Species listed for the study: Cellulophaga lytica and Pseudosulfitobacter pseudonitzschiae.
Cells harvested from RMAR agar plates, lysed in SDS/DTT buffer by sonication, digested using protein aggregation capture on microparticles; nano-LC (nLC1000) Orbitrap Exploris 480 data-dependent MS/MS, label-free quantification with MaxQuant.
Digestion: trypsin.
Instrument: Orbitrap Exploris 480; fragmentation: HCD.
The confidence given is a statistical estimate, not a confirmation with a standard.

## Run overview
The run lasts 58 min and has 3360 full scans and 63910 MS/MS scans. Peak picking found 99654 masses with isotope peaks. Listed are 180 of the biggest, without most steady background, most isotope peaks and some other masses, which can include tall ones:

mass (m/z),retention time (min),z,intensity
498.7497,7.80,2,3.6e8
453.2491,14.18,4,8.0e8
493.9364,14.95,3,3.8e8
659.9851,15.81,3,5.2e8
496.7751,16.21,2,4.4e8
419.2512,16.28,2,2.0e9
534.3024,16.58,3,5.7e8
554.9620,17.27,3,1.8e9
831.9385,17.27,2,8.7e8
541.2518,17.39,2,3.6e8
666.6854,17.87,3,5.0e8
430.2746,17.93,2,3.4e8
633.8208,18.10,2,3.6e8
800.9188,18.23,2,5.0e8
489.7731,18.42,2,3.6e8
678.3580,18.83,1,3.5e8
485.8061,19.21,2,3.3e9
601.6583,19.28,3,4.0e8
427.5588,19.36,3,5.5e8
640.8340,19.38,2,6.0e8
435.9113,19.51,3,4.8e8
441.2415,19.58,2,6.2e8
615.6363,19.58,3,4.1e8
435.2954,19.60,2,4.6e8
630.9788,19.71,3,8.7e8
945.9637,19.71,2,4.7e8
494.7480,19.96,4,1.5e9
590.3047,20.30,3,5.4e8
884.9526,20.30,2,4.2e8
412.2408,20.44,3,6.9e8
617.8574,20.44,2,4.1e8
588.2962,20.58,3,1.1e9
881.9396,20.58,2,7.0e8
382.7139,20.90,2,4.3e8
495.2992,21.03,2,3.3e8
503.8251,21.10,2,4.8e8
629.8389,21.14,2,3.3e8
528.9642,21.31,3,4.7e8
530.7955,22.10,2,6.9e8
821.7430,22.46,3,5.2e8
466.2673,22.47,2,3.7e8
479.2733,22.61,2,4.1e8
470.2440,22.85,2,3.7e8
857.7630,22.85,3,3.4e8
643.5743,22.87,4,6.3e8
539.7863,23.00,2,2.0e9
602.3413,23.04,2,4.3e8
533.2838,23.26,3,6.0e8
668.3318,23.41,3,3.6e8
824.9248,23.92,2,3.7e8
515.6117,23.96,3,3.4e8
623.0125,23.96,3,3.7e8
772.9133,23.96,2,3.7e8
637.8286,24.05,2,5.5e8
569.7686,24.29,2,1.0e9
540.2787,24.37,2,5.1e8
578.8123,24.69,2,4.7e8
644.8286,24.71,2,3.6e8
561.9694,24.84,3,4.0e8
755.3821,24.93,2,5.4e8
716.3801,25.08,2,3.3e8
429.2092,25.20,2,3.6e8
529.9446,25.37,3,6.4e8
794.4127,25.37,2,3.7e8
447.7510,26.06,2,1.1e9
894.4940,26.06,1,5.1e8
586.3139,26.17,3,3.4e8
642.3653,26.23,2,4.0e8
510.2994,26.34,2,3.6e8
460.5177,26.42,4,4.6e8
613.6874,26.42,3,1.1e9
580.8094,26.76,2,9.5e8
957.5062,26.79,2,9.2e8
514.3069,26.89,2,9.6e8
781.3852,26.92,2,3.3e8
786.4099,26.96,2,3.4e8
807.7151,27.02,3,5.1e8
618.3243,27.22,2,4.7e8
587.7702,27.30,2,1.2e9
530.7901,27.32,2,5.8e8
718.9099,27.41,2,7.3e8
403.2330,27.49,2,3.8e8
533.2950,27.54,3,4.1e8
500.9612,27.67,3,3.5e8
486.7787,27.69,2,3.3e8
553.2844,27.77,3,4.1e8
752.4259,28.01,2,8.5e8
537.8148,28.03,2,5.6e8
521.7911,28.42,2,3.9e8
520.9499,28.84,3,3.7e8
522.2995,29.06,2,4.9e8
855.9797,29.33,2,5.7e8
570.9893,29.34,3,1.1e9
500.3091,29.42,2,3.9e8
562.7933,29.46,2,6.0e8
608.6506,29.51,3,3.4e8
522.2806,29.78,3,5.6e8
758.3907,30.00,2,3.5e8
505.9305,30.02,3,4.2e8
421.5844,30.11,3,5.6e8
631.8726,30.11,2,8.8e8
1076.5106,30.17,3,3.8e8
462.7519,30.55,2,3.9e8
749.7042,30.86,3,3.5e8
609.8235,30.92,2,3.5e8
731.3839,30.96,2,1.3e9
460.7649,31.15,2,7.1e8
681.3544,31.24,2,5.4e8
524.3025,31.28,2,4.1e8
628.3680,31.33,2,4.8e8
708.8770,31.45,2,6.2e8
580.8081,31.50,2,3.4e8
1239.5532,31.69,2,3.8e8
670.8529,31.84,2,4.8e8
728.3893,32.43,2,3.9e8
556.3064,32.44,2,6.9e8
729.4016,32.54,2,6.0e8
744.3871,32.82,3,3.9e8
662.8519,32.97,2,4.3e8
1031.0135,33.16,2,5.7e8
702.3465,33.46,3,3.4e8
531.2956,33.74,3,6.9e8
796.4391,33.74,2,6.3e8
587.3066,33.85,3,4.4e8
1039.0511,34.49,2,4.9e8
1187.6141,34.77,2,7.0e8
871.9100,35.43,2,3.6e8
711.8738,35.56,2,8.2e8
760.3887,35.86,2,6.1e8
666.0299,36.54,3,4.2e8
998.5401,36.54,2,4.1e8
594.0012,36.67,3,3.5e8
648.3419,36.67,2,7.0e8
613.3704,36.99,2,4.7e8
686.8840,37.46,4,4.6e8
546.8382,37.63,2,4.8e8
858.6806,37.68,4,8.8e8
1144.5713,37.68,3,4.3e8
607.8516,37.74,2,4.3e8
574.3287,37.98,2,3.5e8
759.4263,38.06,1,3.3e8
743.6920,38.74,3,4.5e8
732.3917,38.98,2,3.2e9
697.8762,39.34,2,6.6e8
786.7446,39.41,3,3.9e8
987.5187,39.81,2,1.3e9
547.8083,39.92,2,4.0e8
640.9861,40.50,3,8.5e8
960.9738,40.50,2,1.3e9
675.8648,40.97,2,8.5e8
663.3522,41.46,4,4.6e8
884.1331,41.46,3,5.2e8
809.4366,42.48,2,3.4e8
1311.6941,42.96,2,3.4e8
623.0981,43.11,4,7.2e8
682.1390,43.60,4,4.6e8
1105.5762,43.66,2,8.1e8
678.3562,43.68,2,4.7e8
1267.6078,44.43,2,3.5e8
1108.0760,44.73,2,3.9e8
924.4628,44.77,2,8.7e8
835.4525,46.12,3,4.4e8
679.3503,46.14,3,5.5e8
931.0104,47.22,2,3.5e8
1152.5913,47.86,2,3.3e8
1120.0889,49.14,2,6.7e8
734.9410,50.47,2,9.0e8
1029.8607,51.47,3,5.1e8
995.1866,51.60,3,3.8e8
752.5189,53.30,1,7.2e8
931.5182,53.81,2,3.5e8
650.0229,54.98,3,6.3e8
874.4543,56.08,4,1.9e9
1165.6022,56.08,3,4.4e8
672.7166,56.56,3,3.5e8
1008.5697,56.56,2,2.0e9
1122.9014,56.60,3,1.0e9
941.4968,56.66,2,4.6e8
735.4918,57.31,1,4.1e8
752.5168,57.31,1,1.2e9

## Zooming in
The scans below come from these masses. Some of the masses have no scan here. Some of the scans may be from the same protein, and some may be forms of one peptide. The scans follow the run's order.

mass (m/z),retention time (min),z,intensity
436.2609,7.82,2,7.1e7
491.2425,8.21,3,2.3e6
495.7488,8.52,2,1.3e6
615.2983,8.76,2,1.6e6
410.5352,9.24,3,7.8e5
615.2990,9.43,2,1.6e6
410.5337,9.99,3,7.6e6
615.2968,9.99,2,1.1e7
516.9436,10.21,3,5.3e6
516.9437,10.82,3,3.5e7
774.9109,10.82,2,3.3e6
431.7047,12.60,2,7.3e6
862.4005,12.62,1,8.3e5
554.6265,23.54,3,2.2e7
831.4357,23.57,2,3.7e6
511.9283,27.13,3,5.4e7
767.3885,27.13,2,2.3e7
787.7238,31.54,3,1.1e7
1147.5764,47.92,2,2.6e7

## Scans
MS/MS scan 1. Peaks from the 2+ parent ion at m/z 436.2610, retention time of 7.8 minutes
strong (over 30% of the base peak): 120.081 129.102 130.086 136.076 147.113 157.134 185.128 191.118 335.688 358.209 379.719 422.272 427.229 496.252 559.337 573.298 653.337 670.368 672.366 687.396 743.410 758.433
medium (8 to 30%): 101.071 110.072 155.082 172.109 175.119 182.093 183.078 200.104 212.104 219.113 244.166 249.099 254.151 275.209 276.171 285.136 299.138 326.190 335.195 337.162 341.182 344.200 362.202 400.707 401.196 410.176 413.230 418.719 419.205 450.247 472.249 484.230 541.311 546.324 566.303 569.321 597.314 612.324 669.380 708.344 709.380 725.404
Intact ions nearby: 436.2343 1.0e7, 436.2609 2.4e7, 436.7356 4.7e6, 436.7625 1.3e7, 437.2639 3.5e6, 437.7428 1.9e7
Top candidate: LAQHFKK - firm
Source protein: DUF2853 domain-containing protein (Celly_2687, F0RAE1)
Matched peaks: imm(Q) 101.071, imm(H) 110.072, imm(F) 120.081, y1-H2O 129.102, y1-NH3 130.086, y1 147.113, a2 157.134, b2 185.128, y2 275.209, y5-NH3^2 335.688, int AQH 337.162, y5^2 344.200, y6^2 379.719, int HFK 413.230, y3 422.272, b4 450.247, int AQHF 484.230, y4 559.337, a5 569.321, b5 597.314, y5-NH3 670.368, y5 687.396, b6 725.404, y6 758.433

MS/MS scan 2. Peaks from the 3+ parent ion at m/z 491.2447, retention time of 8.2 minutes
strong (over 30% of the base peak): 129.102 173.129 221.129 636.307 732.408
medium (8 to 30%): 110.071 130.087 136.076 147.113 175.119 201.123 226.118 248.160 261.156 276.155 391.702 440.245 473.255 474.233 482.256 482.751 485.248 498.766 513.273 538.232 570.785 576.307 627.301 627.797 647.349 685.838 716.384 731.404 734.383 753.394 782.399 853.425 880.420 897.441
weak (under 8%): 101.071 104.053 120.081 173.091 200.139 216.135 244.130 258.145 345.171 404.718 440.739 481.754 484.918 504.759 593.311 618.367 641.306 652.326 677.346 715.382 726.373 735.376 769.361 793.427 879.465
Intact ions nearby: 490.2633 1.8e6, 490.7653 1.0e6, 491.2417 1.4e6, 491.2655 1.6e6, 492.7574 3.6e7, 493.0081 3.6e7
Top candidate: TVMDKYGSSNKNK - firm
Source protein: DUF2853 domain-containing protein (Celly_2687, F0RAE1)
Matched peaks: imm(M) 104.053, y1-H2O 129.102, y1-NH3 130.087, imm(Y) 136.076, y1 147.113, a2 173.129, b2 201.123, y2-NH3 244.130, y2 261.156, y9-NH3^2 504.759, y9^2 513.273, int MDKY 538.232, y10^2 570.785, y11-H2O^2 627.301, y11-NH3^2 627.797, y11^2 636.307, y12^2 685.838, y7 734.383, y8-NH3 880.420, y8 897.441

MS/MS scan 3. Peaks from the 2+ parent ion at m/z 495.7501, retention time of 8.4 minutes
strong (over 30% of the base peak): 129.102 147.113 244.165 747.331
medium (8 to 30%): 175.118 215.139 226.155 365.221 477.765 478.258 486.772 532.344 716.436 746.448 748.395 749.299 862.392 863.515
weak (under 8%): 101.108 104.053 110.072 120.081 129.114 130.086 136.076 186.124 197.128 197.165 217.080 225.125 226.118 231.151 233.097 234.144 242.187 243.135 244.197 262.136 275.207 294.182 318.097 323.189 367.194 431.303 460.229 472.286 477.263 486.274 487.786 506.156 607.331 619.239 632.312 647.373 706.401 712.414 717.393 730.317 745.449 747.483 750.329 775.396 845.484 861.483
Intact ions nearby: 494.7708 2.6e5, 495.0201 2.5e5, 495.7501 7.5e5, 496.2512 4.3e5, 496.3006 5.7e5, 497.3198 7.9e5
Top candidate: KLGMSDDPK - firm
Source protein: DUF2853 domain-containing protein (Celly_2687, F0RAE1)
Matched peaks: a1 101.108, imm(M) 104.053, y1-H2O 129.102, y1-NH3 130.086, y1 147.113, y2-H2O 226.155, b2 242.187, y2 244.165, b6 632.312, b7-NH3 730.317, b7 747.331, y7 749.299, y8 862.392

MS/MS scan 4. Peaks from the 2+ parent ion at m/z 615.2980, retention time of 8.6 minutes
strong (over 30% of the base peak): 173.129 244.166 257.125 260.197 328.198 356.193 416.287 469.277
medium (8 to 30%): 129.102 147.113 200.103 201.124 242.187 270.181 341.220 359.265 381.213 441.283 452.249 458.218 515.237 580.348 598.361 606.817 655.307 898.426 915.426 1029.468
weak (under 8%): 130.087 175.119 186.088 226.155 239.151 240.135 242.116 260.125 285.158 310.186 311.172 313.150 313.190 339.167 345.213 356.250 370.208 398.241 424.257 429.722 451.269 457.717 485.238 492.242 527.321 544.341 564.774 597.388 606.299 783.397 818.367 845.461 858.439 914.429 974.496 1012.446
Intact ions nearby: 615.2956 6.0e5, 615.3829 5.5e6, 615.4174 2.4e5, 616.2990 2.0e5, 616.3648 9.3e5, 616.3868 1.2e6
Relative to scan 2, this peptide measures about 242.13 Da lighter. The peaks in common include scan 2's b2 and y1. Moved by the same mass, divided by the ion's charge: that scan's y7 to 492.242 (y5 here), y8 to 655.307 (y6 here), y11^2 to 515.237 (y9^2 here), y12^2 to 564.774 (y10^2 here).
Top candidate: TVMDKYGSSNK - firm
Source protein: DUF2853 domain-containing protein (Celly_2687, F0RAE1)
Matched peaks: y1-H2O 129.102, y1-NH3 130.087, y1 147.113, a2 173.129, b2 201.124, y5 492.242, y9^2 515.237, y10^2 564.774, y6 655.307, y7 783.397, y8 898.426, y9-NH3 1012.446, y9 1029.468

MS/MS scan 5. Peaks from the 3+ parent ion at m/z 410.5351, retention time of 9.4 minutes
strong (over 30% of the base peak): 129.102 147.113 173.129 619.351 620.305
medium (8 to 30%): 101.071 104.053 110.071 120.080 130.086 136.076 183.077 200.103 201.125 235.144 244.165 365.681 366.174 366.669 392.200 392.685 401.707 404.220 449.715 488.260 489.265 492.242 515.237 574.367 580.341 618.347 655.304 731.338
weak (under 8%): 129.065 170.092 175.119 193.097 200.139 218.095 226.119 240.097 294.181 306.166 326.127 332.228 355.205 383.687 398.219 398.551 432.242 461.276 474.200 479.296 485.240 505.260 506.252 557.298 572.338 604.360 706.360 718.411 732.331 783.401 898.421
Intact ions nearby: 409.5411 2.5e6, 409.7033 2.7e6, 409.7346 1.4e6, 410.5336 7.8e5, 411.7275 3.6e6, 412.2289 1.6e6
The same neutral mass as scan 4, at another charge. The peaks in common include that scan's b2, y1, y5, y6, y7, y8 and y9^2.
Top candidate: TVMDKYGSSNK - firm
Source protein: DUF2853 domain-containing protein (Celly_2687, F0RAE1)
Matched peaks: imm(M) 104.053, y1-H2O 129.102, y1-NH3 130.086, imm(Y) 136.076, y1 147.113, a2 173.129, b2 201.125, y7-NH3^2 383.687, y7^2 392.200, y8^2 449.715, y5 492.242, y9^2 515.237, y6 655.304, y7 783.401, y8 898.421

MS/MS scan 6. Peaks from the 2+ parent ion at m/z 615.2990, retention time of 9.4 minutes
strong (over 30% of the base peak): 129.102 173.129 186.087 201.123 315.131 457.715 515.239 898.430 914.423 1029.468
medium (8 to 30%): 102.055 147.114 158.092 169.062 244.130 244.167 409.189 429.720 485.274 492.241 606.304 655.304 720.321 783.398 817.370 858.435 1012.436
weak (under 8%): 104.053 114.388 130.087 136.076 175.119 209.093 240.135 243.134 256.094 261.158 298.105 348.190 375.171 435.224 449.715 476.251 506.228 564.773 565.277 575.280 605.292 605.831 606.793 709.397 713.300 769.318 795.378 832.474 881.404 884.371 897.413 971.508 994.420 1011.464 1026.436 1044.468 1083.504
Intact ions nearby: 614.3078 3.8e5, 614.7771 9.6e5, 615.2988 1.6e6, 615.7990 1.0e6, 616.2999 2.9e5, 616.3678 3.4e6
The same neutral mass as scan 5, in a different charge state and at about the same time. Shared peaks include scan 5's b2, y1, y5, y6, y7, y8, y8^2 and y9^2.
Top candidate: TVMDKYGSSNK - firm
Source protein: DUF2853 domain-containing protein (Celly_2687, F0RAE1)
Matched peaks: imm(M) 104.053, y1-H2O 129.102, y1-NH3 130.087, imm(Y) 136.076, y1 147.114, a2 173.129, b2 201.123, y2-NH3 244.130, y2 261.158, y3 348.190, int MDK 375.171, y4 435.224, y8^2 449.715, y5 492.241, y9-H2O^2 506.228, y9^2 515.239, y10^2 564.773, y10^2 M+1 565.277, b5 575.280, prec-NH3^2 606.793, y6 655.304, y7 783.398, b7 795.378, y8-NH3 881.404, y8 898.430, y9-H2O 1011.464, y9-NH3 1012.436, y9 1029.468

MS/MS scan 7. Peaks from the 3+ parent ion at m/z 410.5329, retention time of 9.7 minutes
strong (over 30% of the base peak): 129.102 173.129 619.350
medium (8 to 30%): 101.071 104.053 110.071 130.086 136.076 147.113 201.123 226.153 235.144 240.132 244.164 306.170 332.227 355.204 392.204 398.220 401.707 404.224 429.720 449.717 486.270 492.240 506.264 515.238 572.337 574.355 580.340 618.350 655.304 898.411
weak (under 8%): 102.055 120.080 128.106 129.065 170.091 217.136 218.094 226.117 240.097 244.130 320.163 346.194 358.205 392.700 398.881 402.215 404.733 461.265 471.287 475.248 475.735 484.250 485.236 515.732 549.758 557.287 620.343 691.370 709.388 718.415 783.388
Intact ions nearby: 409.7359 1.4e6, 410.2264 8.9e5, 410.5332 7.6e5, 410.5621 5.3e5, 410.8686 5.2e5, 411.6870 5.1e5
Same neutral mass as scan 4, at another charge. Recurring here: scan 4's b2, y1, y5, y6 and y9^2.
Top candidate: TVMDKYGSSNK - firm
Source protein: DUF2853 domain-containing protein (Celly_2687, F0RAE1)
Matched peaks: imm(M) 104.053, y1-H2O 129.102, y1-NH3 130.086, imm(Y) 136.076, y1 147.113, a2 173.129, b2 201.123, y2-NH3 244.130, y7^2 392.204, y8^2 449.717, y5 492.240, y9^2 515.238, y6 655.304

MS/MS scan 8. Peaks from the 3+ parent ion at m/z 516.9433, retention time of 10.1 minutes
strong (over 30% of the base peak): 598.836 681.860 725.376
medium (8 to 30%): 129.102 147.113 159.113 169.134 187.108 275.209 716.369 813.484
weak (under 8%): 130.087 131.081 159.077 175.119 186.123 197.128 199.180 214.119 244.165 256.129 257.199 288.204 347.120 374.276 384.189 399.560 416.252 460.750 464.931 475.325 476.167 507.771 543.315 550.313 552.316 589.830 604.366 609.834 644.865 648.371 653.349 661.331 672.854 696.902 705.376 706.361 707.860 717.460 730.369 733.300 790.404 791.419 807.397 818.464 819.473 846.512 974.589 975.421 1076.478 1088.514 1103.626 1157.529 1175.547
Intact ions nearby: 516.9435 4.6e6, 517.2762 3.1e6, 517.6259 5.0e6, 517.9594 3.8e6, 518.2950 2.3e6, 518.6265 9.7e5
Top candidate: VSGSDEKELETVKK - firm
Source protein: DUF2853 domain-containing protein (Celly_2687, F0RAE1)
Matched peaks: y1-H2O 129.102, y1-NH3 130.087, y1 147.113, a2 159.113, b2 187.108, y2-H2O 257.199, y2 275.209, int SGSD 347.120, y3 374.276, y4 475.325, y9-H2O^2 543.315, y9^2 552.316, y5 604.366, y10^2 609.834, y11^2 653.349, y12-H2O^2 672.854, y12^2 681.860, y13-H2O^2 716.369, y13^2 725.376, y8 974.589, y9 1103.626, b11-H2O 1157.529, b11 1175.547

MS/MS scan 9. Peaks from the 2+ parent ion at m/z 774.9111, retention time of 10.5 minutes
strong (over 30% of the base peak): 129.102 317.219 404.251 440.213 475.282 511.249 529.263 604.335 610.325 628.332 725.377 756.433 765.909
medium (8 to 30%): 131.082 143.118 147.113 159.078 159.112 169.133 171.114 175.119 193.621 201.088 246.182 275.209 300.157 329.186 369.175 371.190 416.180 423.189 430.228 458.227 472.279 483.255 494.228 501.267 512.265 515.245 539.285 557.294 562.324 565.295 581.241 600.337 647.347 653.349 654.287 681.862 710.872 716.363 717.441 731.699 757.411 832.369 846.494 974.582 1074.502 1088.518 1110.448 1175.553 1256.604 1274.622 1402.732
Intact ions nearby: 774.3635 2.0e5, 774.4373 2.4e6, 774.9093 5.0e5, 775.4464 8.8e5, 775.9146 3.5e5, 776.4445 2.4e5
The same neutral mass as scan 8, in a different charge state and at about the same time. Shared peaks include that scan's b11, y1, y2, y8, y11^2, y12^2 and y13^2.
Top candidate: VSGSDEKELETVKK - firm
Source protein: DUF2853 domain-containing protein (Celly_2687, F0RAE1)
Matched peaks: y1-H2O 129.102, y1 147.113, a2 159.112, y2 275.209, y11^2 653.349, y12^2 681.862, y13-H2O^2 716.363, y6 717.441, y13^2 725.377, prec-H2O^2 765.909, b8 832.369, y7 846.494, y8 974.582, b10 1074.502, b11 1175.553, b12-H2O 1256.604, b12 1274.622, b13 1402.732

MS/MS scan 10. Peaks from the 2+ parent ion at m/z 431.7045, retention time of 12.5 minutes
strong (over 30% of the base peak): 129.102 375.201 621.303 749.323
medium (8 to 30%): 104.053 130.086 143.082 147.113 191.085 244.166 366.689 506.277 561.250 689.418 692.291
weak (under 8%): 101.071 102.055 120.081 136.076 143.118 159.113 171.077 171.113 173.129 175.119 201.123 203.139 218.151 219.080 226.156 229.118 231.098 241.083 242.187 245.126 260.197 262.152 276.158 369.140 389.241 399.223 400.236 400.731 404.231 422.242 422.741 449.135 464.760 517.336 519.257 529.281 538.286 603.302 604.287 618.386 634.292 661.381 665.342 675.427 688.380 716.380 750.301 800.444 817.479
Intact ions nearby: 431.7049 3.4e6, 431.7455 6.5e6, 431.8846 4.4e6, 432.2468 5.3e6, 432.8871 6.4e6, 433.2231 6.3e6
Top candidate: LGMSDDPK - firm
Source protein: DUF2853 domain-containing protein (Celly_2687, F0RAE1)
Matched peaks: imm(M) 104.053, y1-H2O 129.102, y1-NH3 130.086, a2 143.118, y1 147.113, b2 171.113, y2-H2O 226.156, y2 244.166, int MSDD 449.135, y5 561.250, y6 692.291

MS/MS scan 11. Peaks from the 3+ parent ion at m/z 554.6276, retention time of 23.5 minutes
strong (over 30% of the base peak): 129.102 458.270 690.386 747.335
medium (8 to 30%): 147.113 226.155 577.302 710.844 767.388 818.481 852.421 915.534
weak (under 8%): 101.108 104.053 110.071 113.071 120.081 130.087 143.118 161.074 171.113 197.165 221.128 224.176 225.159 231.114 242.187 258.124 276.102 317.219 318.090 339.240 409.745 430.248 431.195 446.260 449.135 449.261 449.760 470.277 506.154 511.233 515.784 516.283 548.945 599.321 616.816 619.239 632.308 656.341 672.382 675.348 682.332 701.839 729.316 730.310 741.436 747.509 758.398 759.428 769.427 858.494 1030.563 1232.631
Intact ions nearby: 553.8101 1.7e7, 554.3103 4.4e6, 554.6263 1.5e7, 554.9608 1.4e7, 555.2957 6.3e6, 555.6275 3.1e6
Relative to scan 3, this peptide measures about 671.38 Da heavier. Recurring here: scan 3's b2, b6, b7 and y1. Shifted by that mass: that scan's y2 to 915.534 (y8 here).
Top candidate: KLGMSDDPKLMEGIK - firm
Source protein: DUF2853 domain-containing protein (Celly_2687, F0RAE1)
Matched peaks: a1 101.108, imm(M) 104.053, y1-H2O 129.102, y1-NH3 130.087, int LG-CO 143.118, y1 147.113, int LG 171.113, b2-H2O 224.176, b2-NH3 225.159, int PK 226.155, b2 242.187, int GMS 276.102, y3 317.219, int PKL 339.240, y7^2 409.745, b4 430.248, int LMEG 431.195, y4 446.260, int MSDD 449.135, y8-H2O^2 449.261, y8-NH3^2 449.760, y8^2 458.270, int PKLM 470.277, y9^2 515.784, prec-NH3^3 548.945, y5 577.302, int PKLME 599.321, y11^2 616.816, b6 632.308, int PKLMEG 656.341, y6-H2O 672.382, y12^2 682.332, y6 690.386, b13^2 701.839, y13^2 710.844, b7-NH3 730.310, b7 747.335, y14^2 767.388, y7 818.481, y8 915.534, y9 1030.563, y11 1232.631

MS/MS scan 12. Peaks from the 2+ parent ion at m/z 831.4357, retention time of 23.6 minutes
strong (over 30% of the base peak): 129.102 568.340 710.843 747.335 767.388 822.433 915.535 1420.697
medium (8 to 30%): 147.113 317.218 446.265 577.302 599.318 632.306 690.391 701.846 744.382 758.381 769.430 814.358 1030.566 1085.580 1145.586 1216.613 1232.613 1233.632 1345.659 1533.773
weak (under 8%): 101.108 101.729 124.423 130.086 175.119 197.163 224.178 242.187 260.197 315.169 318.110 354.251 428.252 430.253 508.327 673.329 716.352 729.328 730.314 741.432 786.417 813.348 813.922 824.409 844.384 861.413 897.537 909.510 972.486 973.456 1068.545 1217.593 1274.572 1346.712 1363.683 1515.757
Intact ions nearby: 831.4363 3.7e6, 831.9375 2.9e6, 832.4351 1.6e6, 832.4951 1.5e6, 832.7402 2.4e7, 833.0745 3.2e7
Same neutral mass as scan 11, in a different charge state and at about the same time. The peaks in common include that scan's y4, y5, y6, y8, y9, y11, y13^2 and y14^2.
Top candidate: KLGMSDDPKLMEGIK - firm
Source protein: DUF2853 domain-containing protein (Celly_2687, F0RAE1)
Matched peaks: a1 101.108, y1-H2O 129.102, y1-NH3 130.086, y1 147.113, b2-H2O 224.178, b2 242.187, y2 260.197, y3 317.218, int MEG 318.110, y4-H2O 428.252, b4 430.253, y4 446.265, y5 577.302, b6 632.306, b12^2 673.329, y6 690.391, b13^2 701.846, y13^2 710.843, b7-H2O 729.328, b7-NH3 730.314, b7 747.335, b14^2 758.381, y14^2 767.388, prec-H2O^2 822.433, b8 844.384, y8-H2O 897.537, y8 915.535, b9 972.486, y9 1030.566, b10-NH3 1068.545, b10 1085.580, y10 1145.586, b11 1216.613, y11 1232.613, b12 1345.659, y12 1363.683, y13 1420.697, b14 1515.757, y14 1533.773

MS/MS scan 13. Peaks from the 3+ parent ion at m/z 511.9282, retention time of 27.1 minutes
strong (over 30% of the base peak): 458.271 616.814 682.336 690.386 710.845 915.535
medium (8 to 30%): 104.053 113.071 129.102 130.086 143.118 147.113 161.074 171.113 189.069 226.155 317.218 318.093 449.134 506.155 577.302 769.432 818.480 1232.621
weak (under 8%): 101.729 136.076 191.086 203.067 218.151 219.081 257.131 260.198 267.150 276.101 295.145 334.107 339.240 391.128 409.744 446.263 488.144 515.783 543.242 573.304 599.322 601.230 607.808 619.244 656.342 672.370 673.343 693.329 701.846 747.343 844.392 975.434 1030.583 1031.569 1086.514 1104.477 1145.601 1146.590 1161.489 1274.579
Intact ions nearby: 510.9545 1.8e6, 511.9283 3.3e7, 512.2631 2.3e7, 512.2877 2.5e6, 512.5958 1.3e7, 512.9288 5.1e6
Compared with scan 12, the neutral mass is about 128.09 Da lighter. Recurring here: scan 12's y2, y3, y4, y5, y6, y8, y11 and y13^2. Shifted by that mass: that scan's b7 to 619.244 (b6 here), b9 to 844.392 (b8 here).
Top candidate: LGMSDDPKLMEGIK - firm
Source protein: DUF2853 domain-containing protein (Celly_2687, F0RAE1)
Matched peaks: imm(M) 104.053, y1-H2O 129.102, y1-NH3 130.086, a2 143.118, y1 147.113, int GM-CO 161.074, b2 171.113, int GM 189.069, int MS-CO 191.086, int SD 203.067, int MS 219.081, int PK 226.155, y2 260.198, int GMS 276.101, y3 317.218, int SDD 318.093, int MSD 334.107, int PKL 339.240, int GMSD 391.128, y7^2 409.744, y4 446.263, int MSDD 449.134, y8^2 458.271, y9^2 515.783, y10^2 573.304, y5 577.302, int PKLME 599.322, b6-H2O 601.230, y11-H2O^2 607.808, y11^2 616.814, b6 619.244, int PKLMEG 656.342, y6-H2O 672.370, y12^2 682.336, y6 690.386, y13-H2O^2 701.846, y13^2 710.845, y7 818.480, b8 844.392, y8 915.535, y11 1232.621, b12 1274.579

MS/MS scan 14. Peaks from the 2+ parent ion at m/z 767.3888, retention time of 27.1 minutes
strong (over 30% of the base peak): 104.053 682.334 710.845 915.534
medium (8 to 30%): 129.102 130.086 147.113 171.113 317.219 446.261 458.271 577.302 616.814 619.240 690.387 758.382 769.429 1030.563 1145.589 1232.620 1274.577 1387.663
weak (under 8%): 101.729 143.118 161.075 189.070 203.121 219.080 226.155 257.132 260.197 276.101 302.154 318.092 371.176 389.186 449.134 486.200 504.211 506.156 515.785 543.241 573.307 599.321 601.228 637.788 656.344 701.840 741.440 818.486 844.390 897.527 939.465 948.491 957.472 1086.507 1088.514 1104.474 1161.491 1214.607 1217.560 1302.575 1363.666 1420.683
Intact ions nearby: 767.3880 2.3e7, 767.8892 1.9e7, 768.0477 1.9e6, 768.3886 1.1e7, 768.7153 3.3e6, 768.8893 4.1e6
The same neutral mass as scan 13, at another charge and at about the same time. Recurring here: scan 13's y7, y8, y8^2, y9^2, y11, y11^2, y12^2 and y13^2.
Top candidate: LGMSDDPKLMEGIK - firm
Source protein: DUF2853 domain-containing protein (Celly_2687, F0RAE1)
Matched peaks: imm(M) 104.053, y1-H2O 129.102, y1-NH3 130.086, a2 143.118, y1 147.113, int GM-CO 161.075, b2 171.113, int GM 189.070, int MS 219.080, int PK 226.155, y2 260.197, int GMS 276.101, b3 302.154, y3 317.219, int SDD 318.092, b4-H2O 371.176, b4 389.186, y4 446.261, int MSDD 449.134, y8^2 458.271, b5-H2O 486.200, b5 504.211, y9^2 515.785, y5 577.302, int PKLME 599.321, b6-H2O 601.228, y11^2 616.814, b6 619.240, b12^2 637.788, int PKLMEG 656.344, y12^2 682.334, y6 690.387, y13-H2O^2 701.840, y13^2 710.845, prec-H2O^2 758.382, y7 818.486, b8 844.390, y8-H2O 897.527, y8 915.534, b9-H2O 939.465, b9 957.472, y9 1030.563, b10 1088.514, y10 1145.589, y11-H2O 1214.607, b11 1217.560, y11 1232.620, b12 1274.577, y12 1363.666, b13 1387.663, y13 1420.683

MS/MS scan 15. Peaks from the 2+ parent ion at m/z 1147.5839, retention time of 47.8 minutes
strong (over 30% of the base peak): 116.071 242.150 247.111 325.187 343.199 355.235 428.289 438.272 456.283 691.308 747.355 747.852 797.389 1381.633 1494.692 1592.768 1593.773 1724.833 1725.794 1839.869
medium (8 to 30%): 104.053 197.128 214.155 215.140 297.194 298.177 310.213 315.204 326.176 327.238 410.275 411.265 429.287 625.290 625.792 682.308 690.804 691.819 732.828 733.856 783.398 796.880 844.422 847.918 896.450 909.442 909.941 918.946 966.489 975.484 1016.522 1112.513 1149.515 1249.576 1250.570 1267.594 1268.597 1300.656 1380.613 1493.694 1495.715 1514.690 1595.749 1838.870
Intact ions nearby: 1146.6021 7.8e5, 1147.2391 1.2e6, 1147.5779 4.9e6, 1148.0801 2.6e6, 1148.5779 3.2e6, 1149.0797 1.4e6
Top candidate: none found

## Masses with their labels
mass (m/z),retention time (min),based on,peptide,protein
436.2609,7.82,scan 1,LAQHFKK,DUF2853 domain-containing protein (F0RAE1)
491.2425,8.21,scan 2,TVMDKYGSSNKNK,DUF2853 domain-containing protein (F0RAE1)
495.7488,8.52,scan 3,KLGMSDDPK,DUF2853 domain-containing protein (F0RAE1)
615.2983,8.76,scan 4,TVMDKYGSSNK,DUF2853 domain-containing protein (F0RAE1)
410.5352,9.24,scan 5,TVMDKYGSSNK,DUF2853 domain-containing protein (F0RAE1)
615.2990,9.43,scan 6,TVMDKYGSSNK,DUF2853 domain-containing protein (F0RAE1)
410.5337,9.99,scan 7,TVMDKYGSSNK,DUF2853 domain-containing protein (F0RAE1)
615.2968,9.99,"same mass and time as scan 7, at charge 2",TVMDKYGSSNK,DUF2853 domain-containing protein (F0RAE1)
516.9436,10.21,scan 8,VSGSDEKELETVKK,DUF2853 domain-containing protein (F0RAE1)
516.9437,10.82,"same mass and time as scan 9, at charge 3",VSGSDEKELETVKK,DUF2853 domain-containing protein (F0RAE1)
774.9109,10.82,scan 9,VSGSDEKELETVKK,DUF2853 domain-containing protein (F0RAE1)
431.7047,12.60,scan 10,LGMSDDPK,DUF2853 domain-containing protein (F0RAE1)
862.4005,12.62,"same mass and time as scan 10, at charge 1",LGMSDDPK,DUF2853 domain-containing protein (F0RAE1)
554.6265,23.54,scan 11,KLGMSDDPKLMEGIK,DUF2853 domain-containing protein (F0RAE1)
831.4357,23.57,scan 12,KLGMSDDPKLMEGIK,DUF2853 domain-containing protein (F0RAE1)
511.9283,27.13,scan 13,LGMSDDPKLMEGIK,DUF2853 domain-containing protein (F0RAE1)
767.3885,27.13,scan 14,LGMSDDPKLMEGIK,DUF2853 domain-containing protein (F0RAE1)
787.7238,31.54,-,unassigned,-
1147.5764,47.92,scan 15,unassigned,-

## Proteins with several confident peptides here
- Scans 1, 2, 3, 4, 5, 6, 7, 8, 9, 10, 11, 12, 13 and 14: 8 peptides of DUF2853 domain-containing protein (Celly_2687, F0RAE1). These scans cover residues 47-60, 66-93 and 102-108 of its 114 residues.